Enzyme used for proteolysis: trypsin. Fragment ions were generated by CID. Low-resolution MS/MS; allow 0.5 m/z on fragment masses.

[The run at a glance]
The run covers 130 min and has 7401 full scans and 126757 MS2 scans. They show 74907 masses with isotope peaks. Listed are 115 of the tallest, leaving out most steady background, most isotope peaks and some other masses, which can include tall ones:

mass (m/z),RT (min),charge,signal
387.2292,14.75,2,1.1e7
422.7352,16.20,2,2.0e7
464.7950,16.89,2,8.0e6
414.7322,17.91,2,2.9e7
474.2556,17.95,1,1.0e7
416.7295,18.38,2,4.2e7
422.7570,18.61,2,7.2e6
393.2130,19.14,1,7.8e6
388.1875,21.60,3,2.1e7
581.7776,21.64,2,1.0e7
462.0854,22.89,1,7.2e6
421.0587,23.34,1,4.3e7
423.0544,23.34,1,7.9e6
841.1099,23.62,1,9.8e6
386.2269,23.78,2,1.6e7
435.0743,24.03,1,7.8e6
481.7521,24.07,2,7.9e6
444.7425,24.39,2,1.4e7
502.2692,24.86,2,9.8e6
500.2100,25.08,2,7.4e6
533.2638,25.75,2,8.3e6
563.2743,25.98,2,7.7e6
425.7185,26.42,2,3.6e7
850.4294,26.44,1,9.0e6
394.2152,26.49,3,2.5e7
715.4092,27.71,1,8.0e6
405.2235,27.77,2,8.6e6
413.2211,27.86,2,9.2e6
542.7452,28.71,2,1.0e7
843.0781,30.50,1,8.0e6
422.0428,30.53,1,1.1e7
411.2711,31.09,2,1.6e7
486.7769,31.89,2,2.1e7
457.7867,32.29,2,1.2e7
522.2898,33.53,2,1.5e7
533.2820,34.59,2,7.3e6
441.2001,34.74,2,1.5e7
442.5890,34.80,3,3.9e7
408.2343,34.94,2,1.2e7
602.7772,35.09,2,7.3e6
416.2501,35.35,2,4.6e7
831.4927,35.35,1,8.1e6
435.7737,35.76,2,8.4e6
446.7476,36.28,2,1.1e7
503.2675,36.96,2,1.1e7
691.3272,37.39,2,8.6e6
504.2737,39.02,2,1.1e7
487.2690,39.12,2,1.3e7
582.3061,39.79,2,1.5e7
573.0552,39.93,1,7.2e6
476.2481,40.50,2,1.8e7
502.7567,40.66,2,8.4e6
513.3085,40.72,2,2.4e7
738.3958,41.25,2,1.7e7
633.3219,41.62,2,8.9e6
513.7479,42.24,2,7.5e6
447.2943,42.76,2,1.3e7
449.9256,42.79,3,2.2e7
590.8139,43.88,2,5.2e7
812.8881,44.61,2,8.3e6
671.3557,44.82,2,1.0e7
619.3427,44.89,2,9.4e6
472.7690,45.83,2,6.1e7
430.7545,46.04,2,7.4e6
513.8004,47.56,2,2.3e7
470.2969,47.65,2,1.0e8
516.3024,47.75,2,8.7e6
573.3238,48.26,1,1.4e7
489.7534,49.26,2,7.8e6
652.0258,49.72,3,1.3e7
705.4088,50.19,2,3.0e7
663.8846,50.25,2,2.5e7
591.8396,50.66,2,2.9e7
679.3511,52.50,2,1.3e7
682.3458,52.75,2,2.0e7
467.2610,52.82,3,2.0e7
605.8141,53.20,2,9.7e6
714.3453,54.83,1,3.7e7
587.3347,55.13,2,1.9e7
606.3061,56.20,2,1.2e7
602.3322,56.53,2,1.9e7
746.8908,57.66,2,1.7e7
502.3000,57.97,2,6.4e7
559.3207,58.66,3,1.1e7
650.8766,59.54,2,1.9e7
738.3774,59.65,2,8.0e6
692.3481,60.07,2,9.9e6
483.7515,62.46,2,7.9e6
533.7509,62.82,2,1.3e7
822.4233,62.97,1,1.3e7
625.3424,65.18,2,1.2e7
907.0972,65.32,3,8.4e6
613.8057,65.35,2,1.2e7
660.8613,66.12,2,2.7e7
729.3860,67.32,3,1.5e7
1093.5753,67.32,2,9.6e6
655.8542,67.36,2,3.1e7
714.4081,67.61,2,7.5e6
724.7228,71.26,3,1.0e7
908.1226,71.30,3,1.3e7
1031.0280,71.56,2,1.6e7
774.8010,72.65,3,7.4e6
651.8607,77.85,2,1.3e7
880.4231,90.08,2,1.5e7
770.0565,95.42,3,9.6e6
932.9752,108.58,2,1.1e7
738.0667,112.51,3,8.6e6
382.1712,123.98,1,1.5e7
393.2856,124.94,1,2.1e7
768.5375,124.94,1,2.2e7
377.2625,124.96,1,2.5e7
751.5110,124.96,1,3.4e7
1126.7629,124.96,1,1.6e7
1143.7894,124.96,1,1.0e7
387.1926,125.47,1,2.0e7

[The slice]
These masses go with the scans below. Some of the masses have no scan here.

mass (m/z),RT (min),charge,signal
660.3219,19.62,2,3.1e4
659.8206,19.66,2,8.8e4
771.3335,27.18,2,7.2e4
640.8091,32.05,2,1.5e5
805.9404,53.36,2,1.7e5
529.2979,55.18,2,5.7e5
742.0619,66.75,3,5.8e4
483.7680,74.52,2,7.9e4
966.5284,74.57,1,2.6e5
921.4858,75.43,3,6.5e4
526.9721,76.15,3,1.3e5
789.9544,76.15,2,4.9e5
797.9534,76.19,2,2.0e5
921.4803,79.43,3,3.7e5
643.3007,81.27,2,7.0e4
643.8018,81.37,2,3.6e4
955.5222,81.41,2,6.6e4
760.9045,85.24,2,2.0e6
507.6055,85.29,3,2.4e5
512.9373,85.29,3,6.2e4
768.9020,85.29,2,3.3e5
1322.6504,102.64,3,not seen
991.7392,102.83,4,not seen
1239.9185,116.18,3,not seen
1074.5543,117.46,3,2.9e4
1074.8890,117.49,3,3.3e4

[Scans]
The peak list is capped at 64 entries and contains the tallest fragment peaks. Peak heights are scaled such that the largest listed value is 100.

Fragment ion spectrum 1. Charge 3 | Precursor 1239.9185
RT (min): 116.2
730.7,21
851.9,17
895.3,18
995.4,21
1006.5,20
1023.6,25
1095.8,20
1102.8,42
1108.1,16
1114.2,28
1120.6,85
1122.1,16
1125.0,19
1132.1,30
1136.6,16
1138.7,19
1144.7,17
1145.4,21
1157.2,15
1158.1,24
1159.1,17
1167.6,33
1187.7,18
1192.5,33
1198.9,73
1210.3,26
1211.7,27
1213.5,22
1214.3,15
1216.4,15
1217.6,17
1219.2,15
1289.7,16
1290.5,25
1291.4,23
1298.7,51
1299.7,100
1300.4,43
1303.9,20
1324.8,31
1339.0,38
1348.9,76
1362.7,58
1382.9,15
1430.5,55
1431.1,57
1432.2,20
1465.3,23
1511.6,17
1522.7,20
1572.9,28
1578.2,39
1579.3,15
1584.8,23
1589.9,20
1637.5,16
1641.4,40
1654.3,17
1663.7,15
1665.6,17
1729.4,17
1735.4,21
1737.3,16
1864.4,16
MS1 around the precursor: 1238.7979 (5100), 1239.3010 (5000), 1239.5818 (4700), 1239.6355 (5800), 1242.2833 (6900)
Marked peaks: y7 (895.3), y8 (1023.6), y9 (1136.6), y11 (1382.9), y12 (1511.6), y23 2+ (1299.7), y31 2+ (1737.3), b21 2+ (1102.8), b22 2+ (1167.6), y8-NH3 (1006.5), y10-H2O (1217.6)
Leading candidate: DKLPDIGSEYEGDADSINDAVEFVLQNFIEMNK isolated at M+2
How sure: uncertain, 60%
Other contenders: other - uncertain, 40%

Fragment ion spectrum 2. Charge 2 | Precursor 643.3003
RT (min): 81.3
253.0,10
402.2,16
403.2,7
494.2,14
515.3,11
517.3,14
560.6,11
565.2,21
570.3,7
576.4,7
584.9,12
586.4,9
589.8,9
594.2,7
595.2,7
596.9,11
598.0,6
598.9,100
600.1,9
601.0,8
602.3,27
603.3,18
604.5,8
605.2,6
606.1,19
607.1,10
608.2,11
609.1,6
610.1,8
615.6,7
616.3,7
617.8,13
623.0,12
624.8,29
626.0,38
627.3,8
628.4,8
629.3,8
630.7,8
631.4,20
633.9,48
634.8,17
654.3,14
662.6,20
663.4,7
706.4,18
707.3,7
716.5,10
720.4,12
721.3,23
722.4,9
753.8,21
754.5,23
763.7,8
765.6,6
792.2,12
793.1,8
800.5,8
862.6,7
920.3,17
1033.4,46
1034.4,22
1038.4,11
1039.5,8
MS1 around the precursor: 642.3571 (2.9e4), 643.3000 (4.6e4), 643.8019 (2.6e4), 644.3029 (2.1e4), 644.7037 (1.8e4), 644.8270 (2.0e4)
Marked peaks: y2 (253.0), y4 (494.2), y5 (565.2), b5 (608.2), b6 (721.3), b7 (792.2), b8 (920.3), b9 (1033.4), p-H2O 2+ (633.9), b6 M+1 (722.4), b7 M+1 (793.1), b9 M+1 (1034.4)
Leading candidate: TFEDDLAQLYA
How sure: secure, 99%

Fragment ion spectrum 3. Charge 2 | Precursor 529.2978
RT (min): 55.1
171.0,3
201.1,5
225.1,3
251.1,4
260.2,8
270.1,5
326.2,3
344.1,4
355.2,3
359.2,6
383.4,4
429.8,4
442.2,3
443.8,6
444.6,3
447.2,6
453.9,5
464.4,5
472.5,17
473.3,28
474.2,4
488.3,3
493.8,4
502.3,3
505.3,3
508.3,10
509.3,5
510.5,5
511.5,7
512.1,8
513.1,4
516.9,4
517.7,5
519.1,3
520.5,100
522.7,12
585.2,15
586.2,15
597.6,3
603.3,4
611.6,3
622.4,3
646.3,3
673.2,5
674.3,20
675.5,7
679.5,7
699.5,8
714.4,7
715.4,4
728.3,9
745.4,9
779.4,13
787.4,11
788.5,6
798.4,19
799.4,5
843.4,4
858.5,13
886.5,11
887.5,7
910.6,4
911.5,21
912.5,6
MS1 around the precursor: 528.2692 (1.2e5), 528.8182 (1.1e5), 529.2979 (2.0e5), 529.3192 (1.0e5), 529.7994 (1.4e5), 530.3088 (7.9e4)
Marked peaks: y2 (260.2), y3 (359.2), y4 (473.3), y6 (714.4), y7 (843.4), b3 (344.1), b5 (585.2), b7 (798.4), b8 (911.5), b3-H2O (326.2), p-H2O 2+ (520.5), y4 M+1 (474.2), y6 M+1 (715.4), b7 M+1 (799.4), b8 M+1 (912.5)
Leading candidate: (ac)-ATEQLNVLK
How sure: secure, 99%

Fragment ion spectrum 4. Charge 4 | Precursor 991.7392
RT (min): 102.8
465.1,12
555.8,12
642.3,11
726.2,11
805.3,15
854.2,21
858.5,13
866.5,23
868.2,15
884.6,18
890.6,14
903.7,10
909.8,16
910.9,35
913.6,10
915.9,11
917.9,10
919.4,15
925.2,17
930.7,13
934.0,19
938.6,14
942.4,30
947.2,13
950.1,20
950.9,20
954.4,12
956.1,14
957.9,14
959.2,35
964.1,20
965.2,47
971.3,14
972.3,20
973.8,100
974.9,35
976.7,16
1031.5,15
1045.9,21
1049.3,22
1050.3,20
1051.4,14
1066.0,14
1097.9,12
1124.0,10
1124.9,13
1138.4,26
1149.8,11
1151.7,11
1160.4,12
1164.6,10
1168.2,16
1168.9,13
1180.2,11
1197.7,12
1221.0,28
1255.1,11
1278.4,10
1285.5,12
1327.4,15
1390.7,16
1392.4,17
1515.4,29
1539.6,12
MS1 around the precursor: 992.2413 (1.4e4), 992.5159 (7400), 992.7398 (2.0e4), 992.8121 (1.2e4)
Marked peaks: y4 (465.1), y10 (1197.7), y25 2+ (1392.4), b18 2+ (934.0), b25 2+ (1327.4), b28 2+ (1515.4), b18-H2O 2+ (925.2), y20 2+ or b11-NH3 (1164.6)
Leading candidate: KANLQDLAILTGGEVITEELGMNLENFDPEMLGTC(cam)K
How sure: probable, 90%

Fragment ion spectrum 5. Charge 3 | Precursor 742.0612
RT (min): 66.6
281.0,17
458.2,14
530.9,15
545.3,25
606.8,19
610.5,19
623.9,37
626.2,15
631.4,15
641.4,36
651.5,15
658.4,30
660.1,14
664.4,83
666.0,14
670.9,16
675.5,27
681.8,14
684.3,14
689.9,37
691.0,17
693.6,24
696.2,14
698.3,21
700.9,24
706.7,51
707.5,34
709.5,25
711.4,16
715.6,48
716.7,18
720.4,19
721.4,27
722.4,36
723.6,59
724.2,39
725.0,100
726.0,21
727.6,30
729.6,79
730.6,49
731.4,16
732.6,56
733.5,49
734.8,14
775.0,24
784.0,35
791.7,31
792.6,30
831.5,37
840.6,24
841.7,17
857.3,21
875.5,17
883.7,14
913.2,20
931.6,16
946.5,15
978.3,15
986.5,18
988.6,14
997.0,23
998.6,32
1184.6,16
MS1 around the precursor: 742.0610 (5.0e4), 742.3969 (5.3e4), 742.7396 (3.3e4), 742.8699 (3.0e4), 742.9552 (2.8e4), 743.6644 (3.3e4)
Marked peaks: y4 (458.2), y5 (545.3), y6 (658.4), y9 (986.5), y11 2+ (623.9), b10 (978.3), b13 2+ (684.3), b15 2+ (784.0), b19 2+ (997.0), y7-H2O (711.4), b15-H2O 2+ (775.0), b16-H2O 2+ (831.5), b18-H2O 2+ (931.6), b13-H2O 2+ or y19 3+ (675.5), y13 2+ or y7 (729.6), b16 2+ or y8-NH3 (840.6)
Leading candidate: SLHAISGTPNPYEQAISIIGR
How sure: probable, 90%

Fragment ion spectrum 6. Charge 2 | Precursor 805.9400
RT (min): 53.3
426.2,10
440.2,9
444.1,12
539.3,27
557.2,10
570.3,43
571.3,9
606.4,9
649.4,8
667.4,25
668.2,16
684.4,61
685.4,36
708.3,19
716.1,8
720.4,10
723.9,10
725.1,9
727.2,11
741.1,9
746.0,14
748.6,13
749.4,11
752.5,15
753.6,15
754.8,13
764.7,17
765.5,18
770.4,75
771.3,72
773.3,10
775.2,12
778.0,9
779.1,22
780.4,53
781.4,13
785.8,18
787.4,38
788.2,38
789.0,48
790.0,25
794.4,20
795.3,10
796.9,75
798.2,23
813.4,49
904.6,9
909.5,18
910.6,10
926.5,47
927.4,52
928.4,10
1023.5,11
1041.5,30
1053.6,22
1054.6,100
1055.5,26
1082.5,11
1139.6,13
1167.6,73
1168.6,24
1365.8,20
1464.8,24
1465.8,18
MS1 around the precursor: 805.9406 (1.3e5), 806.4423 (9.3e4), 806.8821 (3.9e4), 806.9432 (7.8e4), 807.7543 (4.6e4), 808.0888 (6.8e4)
Marked peaks: y5 (570.3), y6 (684.4), y7 (813.4), y8 (926.5), y9 (1054.6), y10 (1167.6), y13 2+ (727.2), b5 (444.1), b6 (557.2), b9 (927.4), b10 (1041.5), b13 (1365.8), b14 (1464.8), b5-H2O (426.2), b6-H2O (539.3), b8-H2O (780.4), b10-H2O (1023.5), y6-NH3 or b7-H2O (667.4), b9-H2O or y8-NH3 (909.5), p-H2O 2+ (796.9), y5 M+1 (571.3), b9 M+1 (928.4), y9 M+1 (1055.5), y10 M+1 (1168.6), b14 M+1 (1465.8)
Leading candidate: GTEGVIQIENPNLVK
How sure: secure, 99%

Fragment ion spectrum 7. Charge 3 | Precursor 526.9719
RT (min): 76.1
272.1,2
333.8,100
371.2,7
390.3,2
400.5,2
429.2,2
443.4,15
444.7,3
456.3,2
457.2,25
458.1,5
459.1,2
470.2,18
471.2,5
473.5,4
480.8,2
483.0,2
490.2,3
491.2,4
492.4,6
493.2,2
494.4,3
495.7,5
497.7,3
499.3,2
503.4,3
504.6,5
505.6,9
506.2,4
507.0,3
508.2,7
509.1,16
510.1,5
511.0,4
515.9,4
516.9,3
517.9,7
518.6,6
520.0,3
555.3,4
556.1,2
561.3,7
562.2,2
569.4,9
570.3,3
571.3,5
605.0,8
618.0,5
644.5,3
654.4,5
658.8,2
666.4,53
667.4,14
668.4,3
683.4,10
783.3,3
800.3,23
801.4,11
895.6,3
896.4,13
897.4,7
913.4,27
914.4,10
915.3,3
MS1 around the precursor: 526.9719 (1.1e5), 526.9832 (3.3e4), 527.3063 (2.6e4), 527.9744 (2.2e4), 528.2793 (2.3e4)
Marked peaks: y2 (272.1), y3 (371.2), y4 (470.2), y5 (569.4), y6 (666.4), y6 2+ (333.8), y7 2+ (390.3), y10 2+ (561.3), y12 2+ (683.4), b5 (571.3), b7 (800.3), b8 (913.4), b8 2+ (457.2), b9 2+ (505.6), b8-NH3 (896.4), y4 M+1 (471.2), y5 M+1 (570.3), y6 M+1 (667.4), b7 M+1 (801.4), b8-NH3 M+1 (897.4), b8 M+1 (914.4)
Leading candidate: VNMILDNLPVVVPR
How sure: secure, 99%

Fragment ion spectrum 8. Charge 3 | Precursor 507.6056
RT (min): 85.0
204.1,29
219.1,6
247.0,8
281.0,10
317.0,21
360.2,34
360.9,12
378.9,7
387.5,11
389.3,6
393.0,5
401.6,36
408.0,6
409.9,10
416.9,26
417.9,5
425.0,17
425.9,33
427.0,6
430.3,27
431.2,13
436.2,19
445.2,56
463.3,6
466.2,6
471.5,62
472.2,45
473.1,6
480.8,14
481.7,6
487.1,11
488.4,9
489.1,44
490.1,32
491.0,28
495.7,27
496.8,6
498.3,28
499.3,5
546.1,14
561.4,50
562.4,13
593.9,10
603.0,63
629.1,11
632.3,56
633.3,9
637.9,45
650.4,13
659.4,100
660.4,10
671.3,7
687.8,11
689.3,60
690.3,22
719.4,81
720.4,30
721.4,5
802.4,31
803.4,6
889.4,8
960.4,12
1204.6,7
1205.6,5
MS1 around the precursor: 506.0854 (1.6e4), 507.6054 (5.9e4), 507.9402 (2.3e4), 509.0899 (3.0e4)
Marked peaks: y2 (204.1), y4 (430.3), y5 (561.4), y6 (632.3), y7 (719.4), y7 2+ (360.2), y8 2+ (416.9), y12 2+ (637.9), b2 (247.0), b6 (689.3), b7 (802.4), b7 2+ (401.6), b8 (889.4), b8 2+ (445.2), b9 (960.4), b9 2+ (480.8), b11 (1204.6), b11 2+ (603.0), b12 2+ (659.4), b13 2+ (687.8), b6-H2O (671.3), b8-H2O 2+ (436.2), b11-H2O 2+ (593.9), b12-H2O 2+ (650.4), a2 (219.1), b10 2+ or y10 2+ (546.1), y5 M+1 (562.4), y6 M+1 (633.3), b6 M+1 (690.3), y7 M+1 (720.4), b7 M+1 (803.4), b11 M+1 (1205.6)
Leading candidate: VFSPEEISAMILGK
How sure: secure, 99%

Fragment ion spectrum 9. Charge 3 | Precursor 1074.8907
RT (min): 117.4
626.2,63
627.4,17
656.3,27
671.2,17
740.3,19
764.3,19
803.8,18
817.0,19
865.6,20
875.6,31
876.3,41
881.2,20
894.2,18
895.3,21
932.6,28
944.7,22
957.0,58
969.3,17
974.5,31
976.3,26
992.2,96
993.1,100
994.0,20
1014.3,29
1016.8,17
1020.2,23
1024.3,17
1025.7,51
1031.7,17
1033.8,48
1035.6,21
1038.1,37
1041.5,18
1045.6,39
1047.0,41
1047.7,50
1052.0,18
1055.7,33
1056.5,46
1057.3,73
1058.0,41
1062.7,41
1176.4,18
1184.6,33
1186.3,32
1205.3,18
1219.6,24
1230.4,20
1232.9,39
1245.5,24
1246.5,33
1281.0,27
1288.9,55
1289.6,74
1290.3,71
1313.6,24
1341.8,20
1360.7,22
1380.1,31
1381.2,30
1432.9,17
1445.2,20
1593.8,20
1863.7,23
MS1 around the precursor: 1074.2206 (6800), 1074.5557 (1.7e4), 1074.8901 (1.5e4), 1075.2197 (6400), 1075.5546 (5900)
Marked peaks: y5 (626.2), y8 (969.3), y10 (1245.5), b6 (764.3), b14 (1593.8), b16 2+ (875.6), b24 2+ (1380.1), b15-H2O 2+ (817.0), b22-H2O 2+ (1232.9)
Leading candidate: ELLFC(cam)TPGALQYLSGVILFEETLYQSTK isolated at M+2
How sure: uncertain, 45%
Other contenders: other - uncertain, 55%

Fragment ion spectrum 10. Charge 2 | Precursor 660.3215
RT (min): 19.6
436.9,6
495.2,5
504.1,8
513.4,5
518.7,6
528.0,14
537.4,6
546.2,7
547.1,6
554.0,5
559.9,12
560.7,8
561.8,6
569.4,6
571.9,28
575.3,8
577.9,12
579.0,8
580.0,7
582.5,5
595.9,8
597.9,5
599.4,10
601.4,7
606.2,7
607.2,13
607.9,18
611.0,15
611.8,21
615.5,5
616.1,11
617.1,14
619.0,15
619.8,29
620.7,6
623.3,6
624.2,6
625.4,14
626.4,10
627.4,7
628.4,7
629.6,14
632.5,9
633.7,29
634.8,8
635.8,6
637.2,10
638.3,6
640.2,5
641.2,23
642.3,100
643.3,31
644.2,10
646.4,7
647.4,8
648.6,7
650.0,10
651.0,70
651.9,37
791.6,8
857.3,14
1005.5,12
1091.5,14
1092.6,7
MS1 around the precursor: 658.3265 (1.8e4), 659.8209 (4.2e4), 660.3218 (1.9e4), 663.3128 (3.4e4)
Marked peaks: y4 (504.1), y5 (575.3), y6 (646.4), y10 (1091.5), y6-H2O (628.4), p-H2O 2+ (651.0), y10 M+1 (1092.6)
Leading candidate: NLTTNEAANQSR isolated at M+1
How sure: uncertain, 50%
Other contenders: other - uncertain, 50%

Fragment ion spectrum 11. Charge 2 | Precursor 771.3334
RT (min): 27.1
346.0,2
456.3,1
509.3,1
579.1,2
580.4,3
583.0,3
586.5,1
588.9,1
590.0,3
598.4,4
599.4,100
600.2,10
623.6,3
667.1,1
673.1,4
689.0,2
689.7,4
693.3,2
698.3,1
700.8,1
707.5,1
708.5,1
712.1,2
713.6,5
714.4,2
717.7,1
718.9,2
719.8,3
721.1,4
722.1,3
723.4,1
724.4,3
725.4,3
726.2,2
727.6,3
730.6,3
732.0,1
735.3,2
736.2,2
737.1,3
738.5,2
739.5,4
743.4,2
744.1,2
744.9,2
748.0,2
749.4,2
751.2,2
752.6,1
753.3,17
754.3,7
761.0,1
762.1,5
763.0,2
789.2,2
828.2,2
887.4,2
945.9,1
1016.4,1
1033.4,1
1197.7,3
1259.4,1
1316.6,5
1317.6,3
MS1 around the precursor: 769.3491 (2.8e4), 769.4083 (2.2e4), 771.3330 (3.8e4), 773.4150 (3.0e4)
Marked peaks: y6 (580.4), y8 (724.4), y9 (887.4), y14 (1316.6), y14 M+1 (1317.6)
Leading candidate: PQGGGEEYGSAGYGGR
How sure: probable, 90%

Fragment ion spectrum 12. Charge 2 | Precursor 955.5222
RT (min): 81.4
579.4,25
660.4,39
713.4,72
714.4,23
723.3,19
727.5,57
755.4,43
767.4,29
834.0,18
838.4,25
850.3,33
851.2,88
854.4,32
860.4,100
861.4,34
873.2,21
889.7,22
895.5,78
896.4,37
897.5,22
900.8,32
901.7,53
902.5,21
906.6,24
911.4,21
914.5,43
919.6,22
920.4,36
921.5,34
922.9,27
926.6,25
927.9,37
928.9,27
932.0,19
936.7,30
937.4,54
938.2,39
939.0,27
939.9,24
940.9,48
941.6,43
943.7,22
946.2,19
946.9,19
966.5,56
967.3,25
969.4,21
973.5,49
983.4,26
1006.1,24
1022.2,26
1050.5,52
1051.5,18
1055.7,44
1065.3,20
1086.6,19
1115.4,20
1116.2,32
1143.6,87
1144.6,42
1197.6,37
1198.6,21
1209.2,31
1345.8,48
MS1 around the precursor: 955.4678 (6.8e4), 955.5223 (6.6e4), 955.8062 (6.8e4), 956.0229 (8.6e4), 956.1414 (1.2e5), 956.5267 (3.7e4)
Marked peaks: y7 (713.4), y8 (860.4), y9 (973.5), y10 (1086.6), y11 (1143.6), y14 2+ (727.5), b7 (767.4), b9 (937.4), b10 (1050.5), b11 (1197.6), y7 M+1 (714.4), y8 M+1 (861.4), b10 M+1 (1051.5), y11 M+1 (1144.6), b11 M+1 (1198.6)
Leading candidate: LLDDPNVGLIFPADAIAR
How sure: probable, 90%

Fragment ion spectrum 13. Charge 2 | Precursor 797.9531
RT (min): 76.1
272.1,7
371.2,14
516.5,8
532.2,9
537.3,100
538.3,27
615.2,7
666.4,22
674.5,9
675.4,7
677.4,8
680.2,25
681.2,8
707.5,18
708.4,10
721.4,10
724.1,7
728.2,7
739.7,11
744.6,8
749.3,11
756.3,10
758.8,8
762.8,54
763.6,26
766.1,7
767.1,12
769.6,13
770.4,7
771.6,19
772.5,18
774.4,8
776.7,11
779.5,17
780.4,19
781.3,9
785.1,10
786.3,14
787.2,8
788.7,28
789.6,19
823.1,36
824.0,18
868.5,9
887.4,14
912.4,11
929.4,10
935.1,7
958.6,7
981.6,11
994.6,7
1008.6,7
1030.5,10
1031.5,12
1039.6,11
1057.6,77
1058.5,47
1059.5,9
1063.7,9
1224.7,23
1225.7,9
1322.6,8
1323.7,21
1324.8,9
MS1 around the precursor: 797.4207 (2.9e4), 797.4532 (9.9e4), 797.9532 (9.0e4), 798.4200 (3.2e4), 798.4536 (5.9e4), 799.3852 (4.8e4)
Relative to scan 7, this peptide measures about 16.00 Da heavier. Shared peaks include scan 7's y2, y3 and y6. Shifted by that mass: scan 7's b8 to 929.4.
Marked peaks: y2 (272.1), y3 (371.2), y6 (666.4), y7 (779.5), b8 (929.4), b11 (1224.7), b12 (1323.7), b8-NH3 (912.4), b11 M+1 (1225.7), b12 M+1 (1324.8)
Leading candidate: VNM(ox)ILDNLPVVVPR
How sure: favoured, 70%
Other contenders: other - outside chance, 30%

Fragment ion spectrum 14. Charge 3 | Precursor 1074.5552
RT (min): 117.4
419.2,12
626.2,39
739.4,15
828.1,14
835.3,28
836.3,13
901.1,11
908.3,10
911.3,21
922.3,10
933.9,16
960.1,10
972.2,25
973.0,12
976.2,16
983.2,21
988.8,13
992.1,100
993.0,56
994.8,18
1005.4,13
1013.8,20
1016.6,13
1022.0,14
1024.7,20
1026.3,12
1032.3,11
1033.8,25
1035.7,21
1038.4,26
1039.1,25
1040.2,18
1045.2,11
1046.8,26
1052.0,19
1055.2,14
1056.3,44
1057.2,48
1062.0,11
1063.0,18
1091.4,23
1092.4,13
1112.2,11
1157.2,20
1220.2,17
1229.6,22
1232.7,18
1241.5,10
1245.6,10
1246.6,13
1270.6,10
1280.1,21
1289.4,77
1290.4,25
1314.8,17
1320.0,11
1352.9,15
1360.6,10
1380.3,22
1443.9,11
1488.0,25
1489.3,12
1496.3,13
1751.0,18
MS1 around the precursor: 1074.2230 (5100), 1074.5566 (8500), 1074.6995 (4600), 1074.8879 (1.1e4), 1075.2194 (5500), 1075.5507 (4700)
Marked peaks: y5 (626.2), y6 (739.4), y10 (1245.6), y22 2+ (1229.6), y23 2+ (1280.1), b18 2+ (988.8), b19 2+ (1062.0), b22 2+ (1241.5), b25 2+ (1443.9), b22-H2O 2+ (1232.7), b23-H2O 2+ (1289.4)
Leading candidate: ELLFC(cam)TPGALQYLSGVILFEETLYQSTK isolated at M+1
How sure: uncertain, 60%
Other contenders: other - uncertain, 40%

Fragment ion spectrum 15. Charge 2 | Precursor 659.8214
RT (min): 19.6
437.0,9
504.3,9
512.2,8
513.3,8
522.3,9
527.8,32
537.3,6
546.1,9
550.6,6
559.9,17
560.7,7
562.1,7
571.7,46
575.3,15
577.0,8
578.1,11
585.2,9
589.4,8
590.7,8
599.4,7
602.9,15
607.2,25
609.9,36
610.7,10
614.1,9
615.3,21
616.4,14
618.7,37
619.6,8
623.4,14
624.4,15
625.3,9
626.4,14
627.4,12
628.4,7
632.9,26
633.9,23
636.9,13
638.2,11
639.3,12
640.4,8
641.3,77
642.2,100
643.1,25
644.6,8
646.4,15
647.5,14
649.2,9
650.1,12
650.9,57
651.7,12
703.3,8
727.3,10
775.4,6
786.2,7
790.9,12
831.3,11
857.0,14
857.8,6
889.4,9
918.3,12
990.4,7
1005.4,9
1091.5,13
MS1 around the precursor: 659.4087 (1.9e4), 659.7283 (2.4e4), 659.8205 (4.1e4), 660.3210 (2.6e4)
Marked peaks: y4 (504.3), y5 (575.3), y6 (646.4), y7 (775.4), y8 (889.4), y9 (990.4), y10 (1091.5), y11 2+ (602.9), b7-NH3 (727.3), p-H2O 2+ (650.9)
Leading candidate: NLTTNEAANQSR
How sure: probable, 90%

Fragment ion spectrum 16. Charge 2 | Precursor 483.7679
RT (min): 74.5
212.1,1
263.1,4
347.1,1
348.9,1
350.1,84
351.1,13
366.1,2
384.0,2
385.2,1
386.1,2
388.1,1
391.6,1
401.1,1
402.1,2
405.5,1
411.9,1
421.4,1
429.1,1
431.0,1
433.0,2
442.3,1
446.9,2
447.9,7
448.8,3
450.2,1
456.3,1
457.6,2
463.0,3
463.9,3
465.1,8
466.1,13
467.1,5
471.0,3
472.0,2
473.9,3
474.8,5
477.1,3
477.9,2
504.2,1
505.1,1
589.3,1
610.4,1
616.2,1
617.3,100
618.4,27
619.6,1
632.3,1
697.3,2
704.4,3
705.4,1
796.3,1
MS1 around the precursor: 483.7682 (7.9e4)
Marked peaks: y2 (263.1), y3 (350.1), b6 (617.3), b7 (704.4), p-H2O 2+ (474.8), y3 M+1 (351.1), b6 M+1 (618.4), b7 M+1 (705.4)
Leading candidate: AVVYALSPF
How sure: secure, 99%

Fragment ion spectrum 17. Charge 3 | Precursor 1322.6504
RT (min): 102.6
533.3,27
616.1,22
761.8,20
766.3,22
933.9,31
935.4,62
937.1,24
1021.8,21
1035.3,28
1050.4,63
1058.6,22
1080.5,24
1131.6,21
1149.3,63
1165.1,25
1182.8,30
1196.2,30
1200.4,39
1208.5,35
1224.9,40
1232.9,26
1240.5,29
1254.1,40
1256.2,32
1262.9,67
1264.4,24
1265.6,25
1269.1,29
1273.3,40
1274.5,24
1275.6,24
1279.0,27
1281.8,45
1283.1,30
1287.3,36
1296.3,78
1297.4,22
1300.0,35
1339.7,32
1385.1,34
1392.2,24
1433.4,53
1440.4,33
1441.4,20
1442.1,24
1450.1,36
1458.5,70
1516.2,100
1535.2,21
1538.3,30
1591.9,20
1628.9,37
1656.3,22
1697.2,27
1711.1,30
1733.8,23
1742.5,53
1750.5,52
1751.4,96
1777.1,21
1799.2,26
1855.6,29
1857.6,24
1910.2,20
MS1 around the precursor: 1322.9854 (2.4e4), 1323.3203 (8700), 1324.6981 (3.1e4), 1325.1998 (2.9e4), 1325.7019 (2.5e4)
Marked peaks: y8 (935.4), y9 (1050.4), y12 (1440.4), y16 (1855.6), y25 2+ (1392.2), b10 (1080.5), b18 2+ (933.9), b22 2+ (1149.3), b24 2+ (1262.9), b32 2+ (1750.5), b7-NH3 (766.3), y12 M+1 (1441.4)
Leading candidate: KANLQDLAILTGGEVITEELGMNLENFDPEMLGTC(cam)K isolated at M+2
How sure: uncertain, 55%
Other contenders: KANLQDLAILTGGEVITEELGMNLEN(deam)FDPEMLGTC(cam)K isolated at M+1 - outside chance, 15%; KANLQDLAILTGGEVITEELGMN(deam)LENFDPEMLGTC(cam)K isolated at M+1 - outside chance, 10%; other - outside chance, 20%
A deamidated peptide is hard to tell from a heavier isotope of the unmodified one.

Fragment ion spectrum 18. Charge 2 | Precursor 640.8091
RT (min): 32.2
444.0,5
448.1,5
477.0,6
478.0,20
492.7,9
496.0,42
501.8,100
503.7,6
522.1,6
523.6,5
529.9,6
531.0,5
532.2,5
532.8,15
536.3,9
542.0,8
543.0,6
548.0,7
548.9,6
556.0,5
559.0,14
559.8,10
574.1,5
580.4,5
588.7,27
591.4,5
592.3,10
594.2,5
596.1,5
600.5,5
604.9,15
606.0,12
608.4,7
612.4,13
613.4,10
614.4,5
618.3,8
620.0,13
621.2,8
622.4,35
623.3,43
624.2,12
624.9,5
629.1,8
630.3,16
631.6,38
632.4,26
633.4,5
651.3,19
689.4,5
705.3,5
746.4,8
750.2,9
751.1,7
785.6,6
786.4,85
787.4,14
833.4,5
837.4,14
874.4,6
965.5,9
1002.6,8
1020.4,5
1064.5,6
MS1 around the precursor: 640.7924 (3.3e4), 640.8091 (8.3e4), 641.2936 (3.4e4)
Marked peaks: y4 (536.3), y5 (651.3), y6 (750.2), y7 (837.4), y8 (965.5), y9 (1064.5), y9 2+ (532.8), b6 (630.3), b9 (1020.4), b8-H2O (874.4), p-H2O 2+ (631.6)
Leading candidate: SEVQSVDFQNK
How sure: secure, 99%

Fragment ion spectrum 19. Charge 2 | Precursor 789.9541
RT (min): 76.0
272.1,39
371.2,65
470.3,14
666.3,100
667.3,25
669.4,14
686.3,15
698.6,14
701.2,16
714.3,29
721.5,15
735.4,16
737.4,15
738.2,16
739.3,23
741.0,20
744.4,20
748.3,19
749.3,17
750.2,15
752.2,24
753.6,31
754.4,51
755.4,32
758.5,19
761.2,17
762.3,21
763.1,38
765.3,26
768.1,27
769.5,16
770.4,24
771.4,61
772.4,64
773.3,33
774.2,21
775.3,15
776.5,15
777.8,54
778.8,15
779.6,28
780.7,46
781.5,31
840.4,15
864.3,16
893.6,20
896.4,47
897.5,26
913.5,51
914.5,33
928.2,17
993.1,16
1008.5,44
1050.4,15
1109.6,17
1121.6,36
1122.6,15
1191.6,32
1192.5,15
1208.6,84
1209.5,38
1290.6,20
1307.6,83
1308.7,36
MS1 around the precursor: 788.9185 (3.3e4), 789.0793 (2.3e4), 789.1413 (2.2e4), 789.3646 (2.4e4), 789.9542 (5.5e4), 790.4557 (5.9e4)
Same neutral mass as scan 7, at another charge and at about the same time. Shared peaks include that scan's b8, y2, y3, y4 and y6.
Marked peaks: y2 (272.1), y3 (371.2), y4 (470.3), y6 (666.3), y7 (779.6), y8 (893.6), y9 (1008.5), y10 (1121.6), b6 (686.3), b8 (913.5), b10 (1109.6), b11 (1208.6), b12 (1307.6), b6-NH3 (669.4), b8-NH3 (896.4), b11-NH3 (1191.6), b12-NH3 (1290.6), p-H2O 2+ (780.7), y6 M+1 (667.3), b8-NH3 M+1 (897.5), b8 M+1 (914.5), y10 M+1 (1122.6), b11-NH3 M+1 (1192.5), b11 M+1 (1209.5), b12 M+1 (1308.7)
Leading candidate: VNMILDNLPVVVPR
How sure: secure, 99%

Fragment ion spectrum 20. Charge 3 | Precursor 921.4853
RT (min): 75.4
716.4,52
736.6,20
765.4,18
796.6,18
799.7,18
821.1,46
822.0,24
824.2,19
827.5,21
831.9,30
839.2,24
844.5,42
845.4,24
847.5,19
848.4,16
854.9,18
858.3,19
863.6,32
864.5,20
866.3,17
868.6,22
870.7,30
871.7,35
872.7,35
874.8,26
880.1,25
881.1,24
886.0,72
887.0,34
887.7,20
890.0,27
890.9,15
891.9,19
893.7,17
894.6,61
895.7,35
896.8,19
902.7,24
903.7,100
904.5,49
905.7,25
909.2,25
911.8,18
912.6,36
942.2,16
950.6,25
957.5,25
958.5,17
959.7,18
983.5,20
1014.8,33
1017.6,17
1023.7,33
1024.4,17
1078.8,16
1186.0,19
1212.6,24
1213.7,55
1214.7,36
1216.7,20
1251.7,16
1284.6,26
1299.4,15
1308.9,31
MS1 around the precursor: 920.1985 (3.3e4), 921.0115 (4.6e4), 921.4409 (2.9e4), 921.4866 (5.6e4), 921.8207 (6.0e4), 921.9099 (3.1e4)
Marked peaks: y6 (716.4), y7 (844.5), y8 (957.5), y10 (1216.7), b19 2+ (959.7), b20 2+ (1023.7), b24 2+ (1251.7), y8 M+1 (958.5)
Leading candidate: TIKPFVNGGASGMLATC(cam)VIQPIDMIK isolated at M+1
How sure: probable, 90%

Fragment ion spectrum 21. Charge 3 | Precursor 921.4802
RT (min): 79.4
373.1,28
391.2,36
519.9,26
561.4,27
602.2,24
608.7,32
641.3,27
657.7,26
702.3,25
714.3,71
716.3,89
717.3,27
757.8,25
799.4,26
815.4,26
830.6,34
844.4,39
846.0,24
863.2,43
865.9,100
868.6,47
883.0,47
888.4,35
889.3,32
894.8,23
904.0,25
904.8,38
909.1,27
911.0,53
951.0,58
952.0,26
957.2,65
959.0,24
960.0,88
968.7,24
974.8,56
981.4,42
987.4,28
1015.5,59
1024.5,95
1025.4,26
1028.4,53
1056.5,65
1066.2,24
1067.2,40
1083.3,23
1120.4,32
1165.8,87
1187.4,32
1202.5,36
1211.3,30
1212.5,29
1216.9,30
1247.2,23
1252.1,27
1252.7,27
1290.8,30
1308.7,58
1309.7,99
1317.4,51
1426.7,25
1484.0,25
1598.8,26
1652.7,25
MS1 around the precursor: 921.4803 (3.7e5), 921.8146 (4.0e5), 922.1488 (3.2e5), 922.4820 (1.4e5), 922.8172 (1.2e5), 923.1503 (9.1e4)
Marked peaks: y3 (391.2), y6 (716.3), y7 (844.4), y9 (1056.5), y10 2+ (608.7), y19 2+ (981.4), b19 2+ (960.0), b20 2+ (1024.5), b24 2+ (1252.1), b25 2+ (1308.7), y3-H2O (373.1), y5-NH3 (602.2), b15-H2O 2+ (714.3), b19-H2O 2+ (951.0), b18-NH3 2+ or b18-H2O 2+ (894.8), y6 M+1 (717.3)
Leading candidate: TIKPFVN(deam)GGASGMLATC(cam)VIQPIDMIK
How sure: favoured, 75%
Other contenders: other - outside chance, 25%

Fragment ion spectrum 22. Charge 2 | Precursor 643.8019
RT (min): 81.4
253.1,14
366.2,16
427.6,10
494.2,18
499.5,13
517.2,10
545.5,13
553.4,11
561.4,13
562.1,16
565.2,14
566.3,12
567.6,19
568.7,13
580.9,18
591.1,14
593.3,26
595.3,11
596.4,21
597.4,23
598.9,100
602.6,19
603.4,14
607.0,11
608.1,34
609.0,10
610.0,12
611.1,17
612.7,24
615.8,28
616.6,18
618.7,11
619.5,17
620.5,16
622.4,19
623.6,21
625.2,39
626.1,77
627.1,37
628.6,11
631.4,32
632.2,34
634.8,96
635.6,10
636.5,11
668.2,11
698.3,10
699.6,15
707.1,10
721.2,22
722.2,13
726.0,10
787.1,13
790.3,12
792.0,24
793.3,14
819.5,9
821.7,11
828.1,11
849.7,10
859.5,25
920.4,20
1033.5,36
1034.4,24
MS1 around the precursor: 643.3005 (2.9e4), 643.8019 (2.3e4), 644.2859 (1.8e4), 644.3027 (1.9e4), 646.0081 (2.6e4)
Marked peaks: y2 (253.1), y3 (366.2), y4 (494.2), y5 (565.2), y7 (793.3), b5 (608.1), b6 (721.2), b8 (920.4), b9 (1033.5), b5 M+1 (609.0), b6 M+1 (722.2), b9 M+1 (1034.4)
Leading candidate: TFEDDLAQLYA isolated at M+1
How sure: secure, 99%

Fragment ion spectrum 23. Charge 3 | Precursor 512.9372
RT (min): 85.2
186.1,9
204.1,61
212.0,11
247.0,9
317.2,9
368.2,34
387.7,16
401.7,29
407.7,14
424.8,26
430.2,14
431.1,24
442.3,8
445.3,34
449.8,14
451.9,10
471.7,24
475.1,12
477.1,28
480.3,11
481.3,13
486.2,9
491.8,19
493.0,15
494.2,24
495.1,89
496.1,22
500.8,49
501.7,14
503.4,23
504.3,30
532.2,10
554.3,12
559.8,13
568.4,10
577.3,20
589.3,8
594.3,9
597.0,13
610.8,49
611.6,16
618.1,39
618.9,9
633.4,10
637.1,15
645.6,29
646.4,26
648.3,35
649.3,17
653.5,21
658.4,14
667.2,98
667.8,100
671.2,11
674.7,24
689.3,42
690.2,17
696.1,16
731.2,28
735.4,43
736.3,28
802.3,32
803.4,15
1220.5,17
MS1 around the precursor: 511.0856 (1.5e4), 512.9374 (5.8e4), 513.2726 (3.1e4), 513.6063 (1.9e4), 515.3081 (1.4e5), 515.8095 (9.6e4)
Against scan 8, the neutral mass is about 15.99 Da heavier. Shared peaks include that scan's b2, b6, b7, b7 2+, b8 2+, y2 and y4. Shifted by that mass, divided by the ion's charge: that scan's b11 to 1220.5, b11 2+ to 610.8, b12 2+ to 667.8, b13 2+ to 696.1, y5 to 577.3.
Marked peaks: y2 (204.1), y3 (317.2), y4 (430.2), y5 (577.3), y6 (648.3), y7 (735.4), y7 2+ (368.2), y8 2+ (424.8), b2 (247.0), b4 (431.1), b6 (689.3), b7 (802.3), b7 2+ (401.7), b8 2+ (445.3), b11 (1220.5), b11 2+ (610.8), b12 2+ (667.8), b13 2+ (696.1), y2-H2O (186.1), b6-H2O (671.2), b9-H2O 2+ (471.7), b12-H2O 2+ (658.4), a5 (532.2), b10 2+ or y10 2+ (554.3), y6 M+1 (649.3), b6 M+1 (690.2), b7 M+1 (803.4)
Leading candidate: VFSPEEISAM(ox)ILGK
How sure: secure, 99%

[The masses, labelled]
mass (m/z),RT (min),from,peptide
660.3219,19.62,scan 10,NLTTNEAANQSR isolated at M+1 (uncertain)
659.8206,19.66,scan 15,NLTTNEAANQSR
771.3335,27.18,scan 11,PQGGGEEYGSAGYGGR
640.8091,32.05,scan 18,SEVQSVDFQNK
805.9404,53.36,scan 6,GTEGVIQIENPNLVK
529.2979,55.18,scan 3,(ac)-ATEQLNVLK
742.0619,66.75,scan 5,SLHAISGTPNPYEQAISIIGR
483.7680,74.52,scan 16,AVVYALSPF
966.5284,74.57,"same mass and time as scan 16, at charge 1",AVVYALSPF
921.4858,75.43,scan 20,TIKPFVNGGASGMLATC(cam)VIQPIDMIK isolated at M+1
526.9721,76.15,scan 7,VNMILDNLPVVVPR
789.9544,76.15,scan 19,VNMILDNLPVVVPR
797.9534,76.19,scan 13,VNM(ox)ILDNLPVVVPR (uncertain)
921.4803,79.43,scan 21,TIKPFVN(deam)GGASGMLATC(cam)VIQPIDMIK (uncertain)
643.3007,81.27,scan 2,TFEDDLAQLYA
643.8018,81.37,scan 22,TFEDDLAQLYA isolated at M+1
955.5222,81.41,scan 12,LLDDPNVGLIFPADAIAR
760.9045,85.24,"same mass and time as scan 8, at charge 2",VFSPEEISAMILGK
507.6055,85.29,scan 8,VFSPEEISAMILGK
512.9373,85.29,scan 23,VFSPEEISAM(ox)ILGK
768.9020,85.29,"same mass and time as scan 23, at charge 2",VFSPEEISAM(ox)ILGK
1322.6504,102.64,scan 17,KANLQDLAILTGGEVITEELGMNLENFDPEMLGTC(cam)K isolated at M+2 (uncertain)
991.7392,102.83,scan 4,KANLQDLAILTGGEVITEELGMNLENFDPEMLGTC(cam)K
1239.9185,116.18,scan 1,DKLPDIGSEYEGDADSINDAVEFVLQNFIEMNK isolated at M+2 (uncertain)
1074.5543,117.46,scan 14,ELLFC(cam)TPGALQYLSGVILFEETLYQSTK isolated at M+1 (uncertain)
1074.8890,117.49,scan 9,ELLFC(cam)TPGALQYLSGVILFEETLYQSTK isolated at M+2 (only a guess)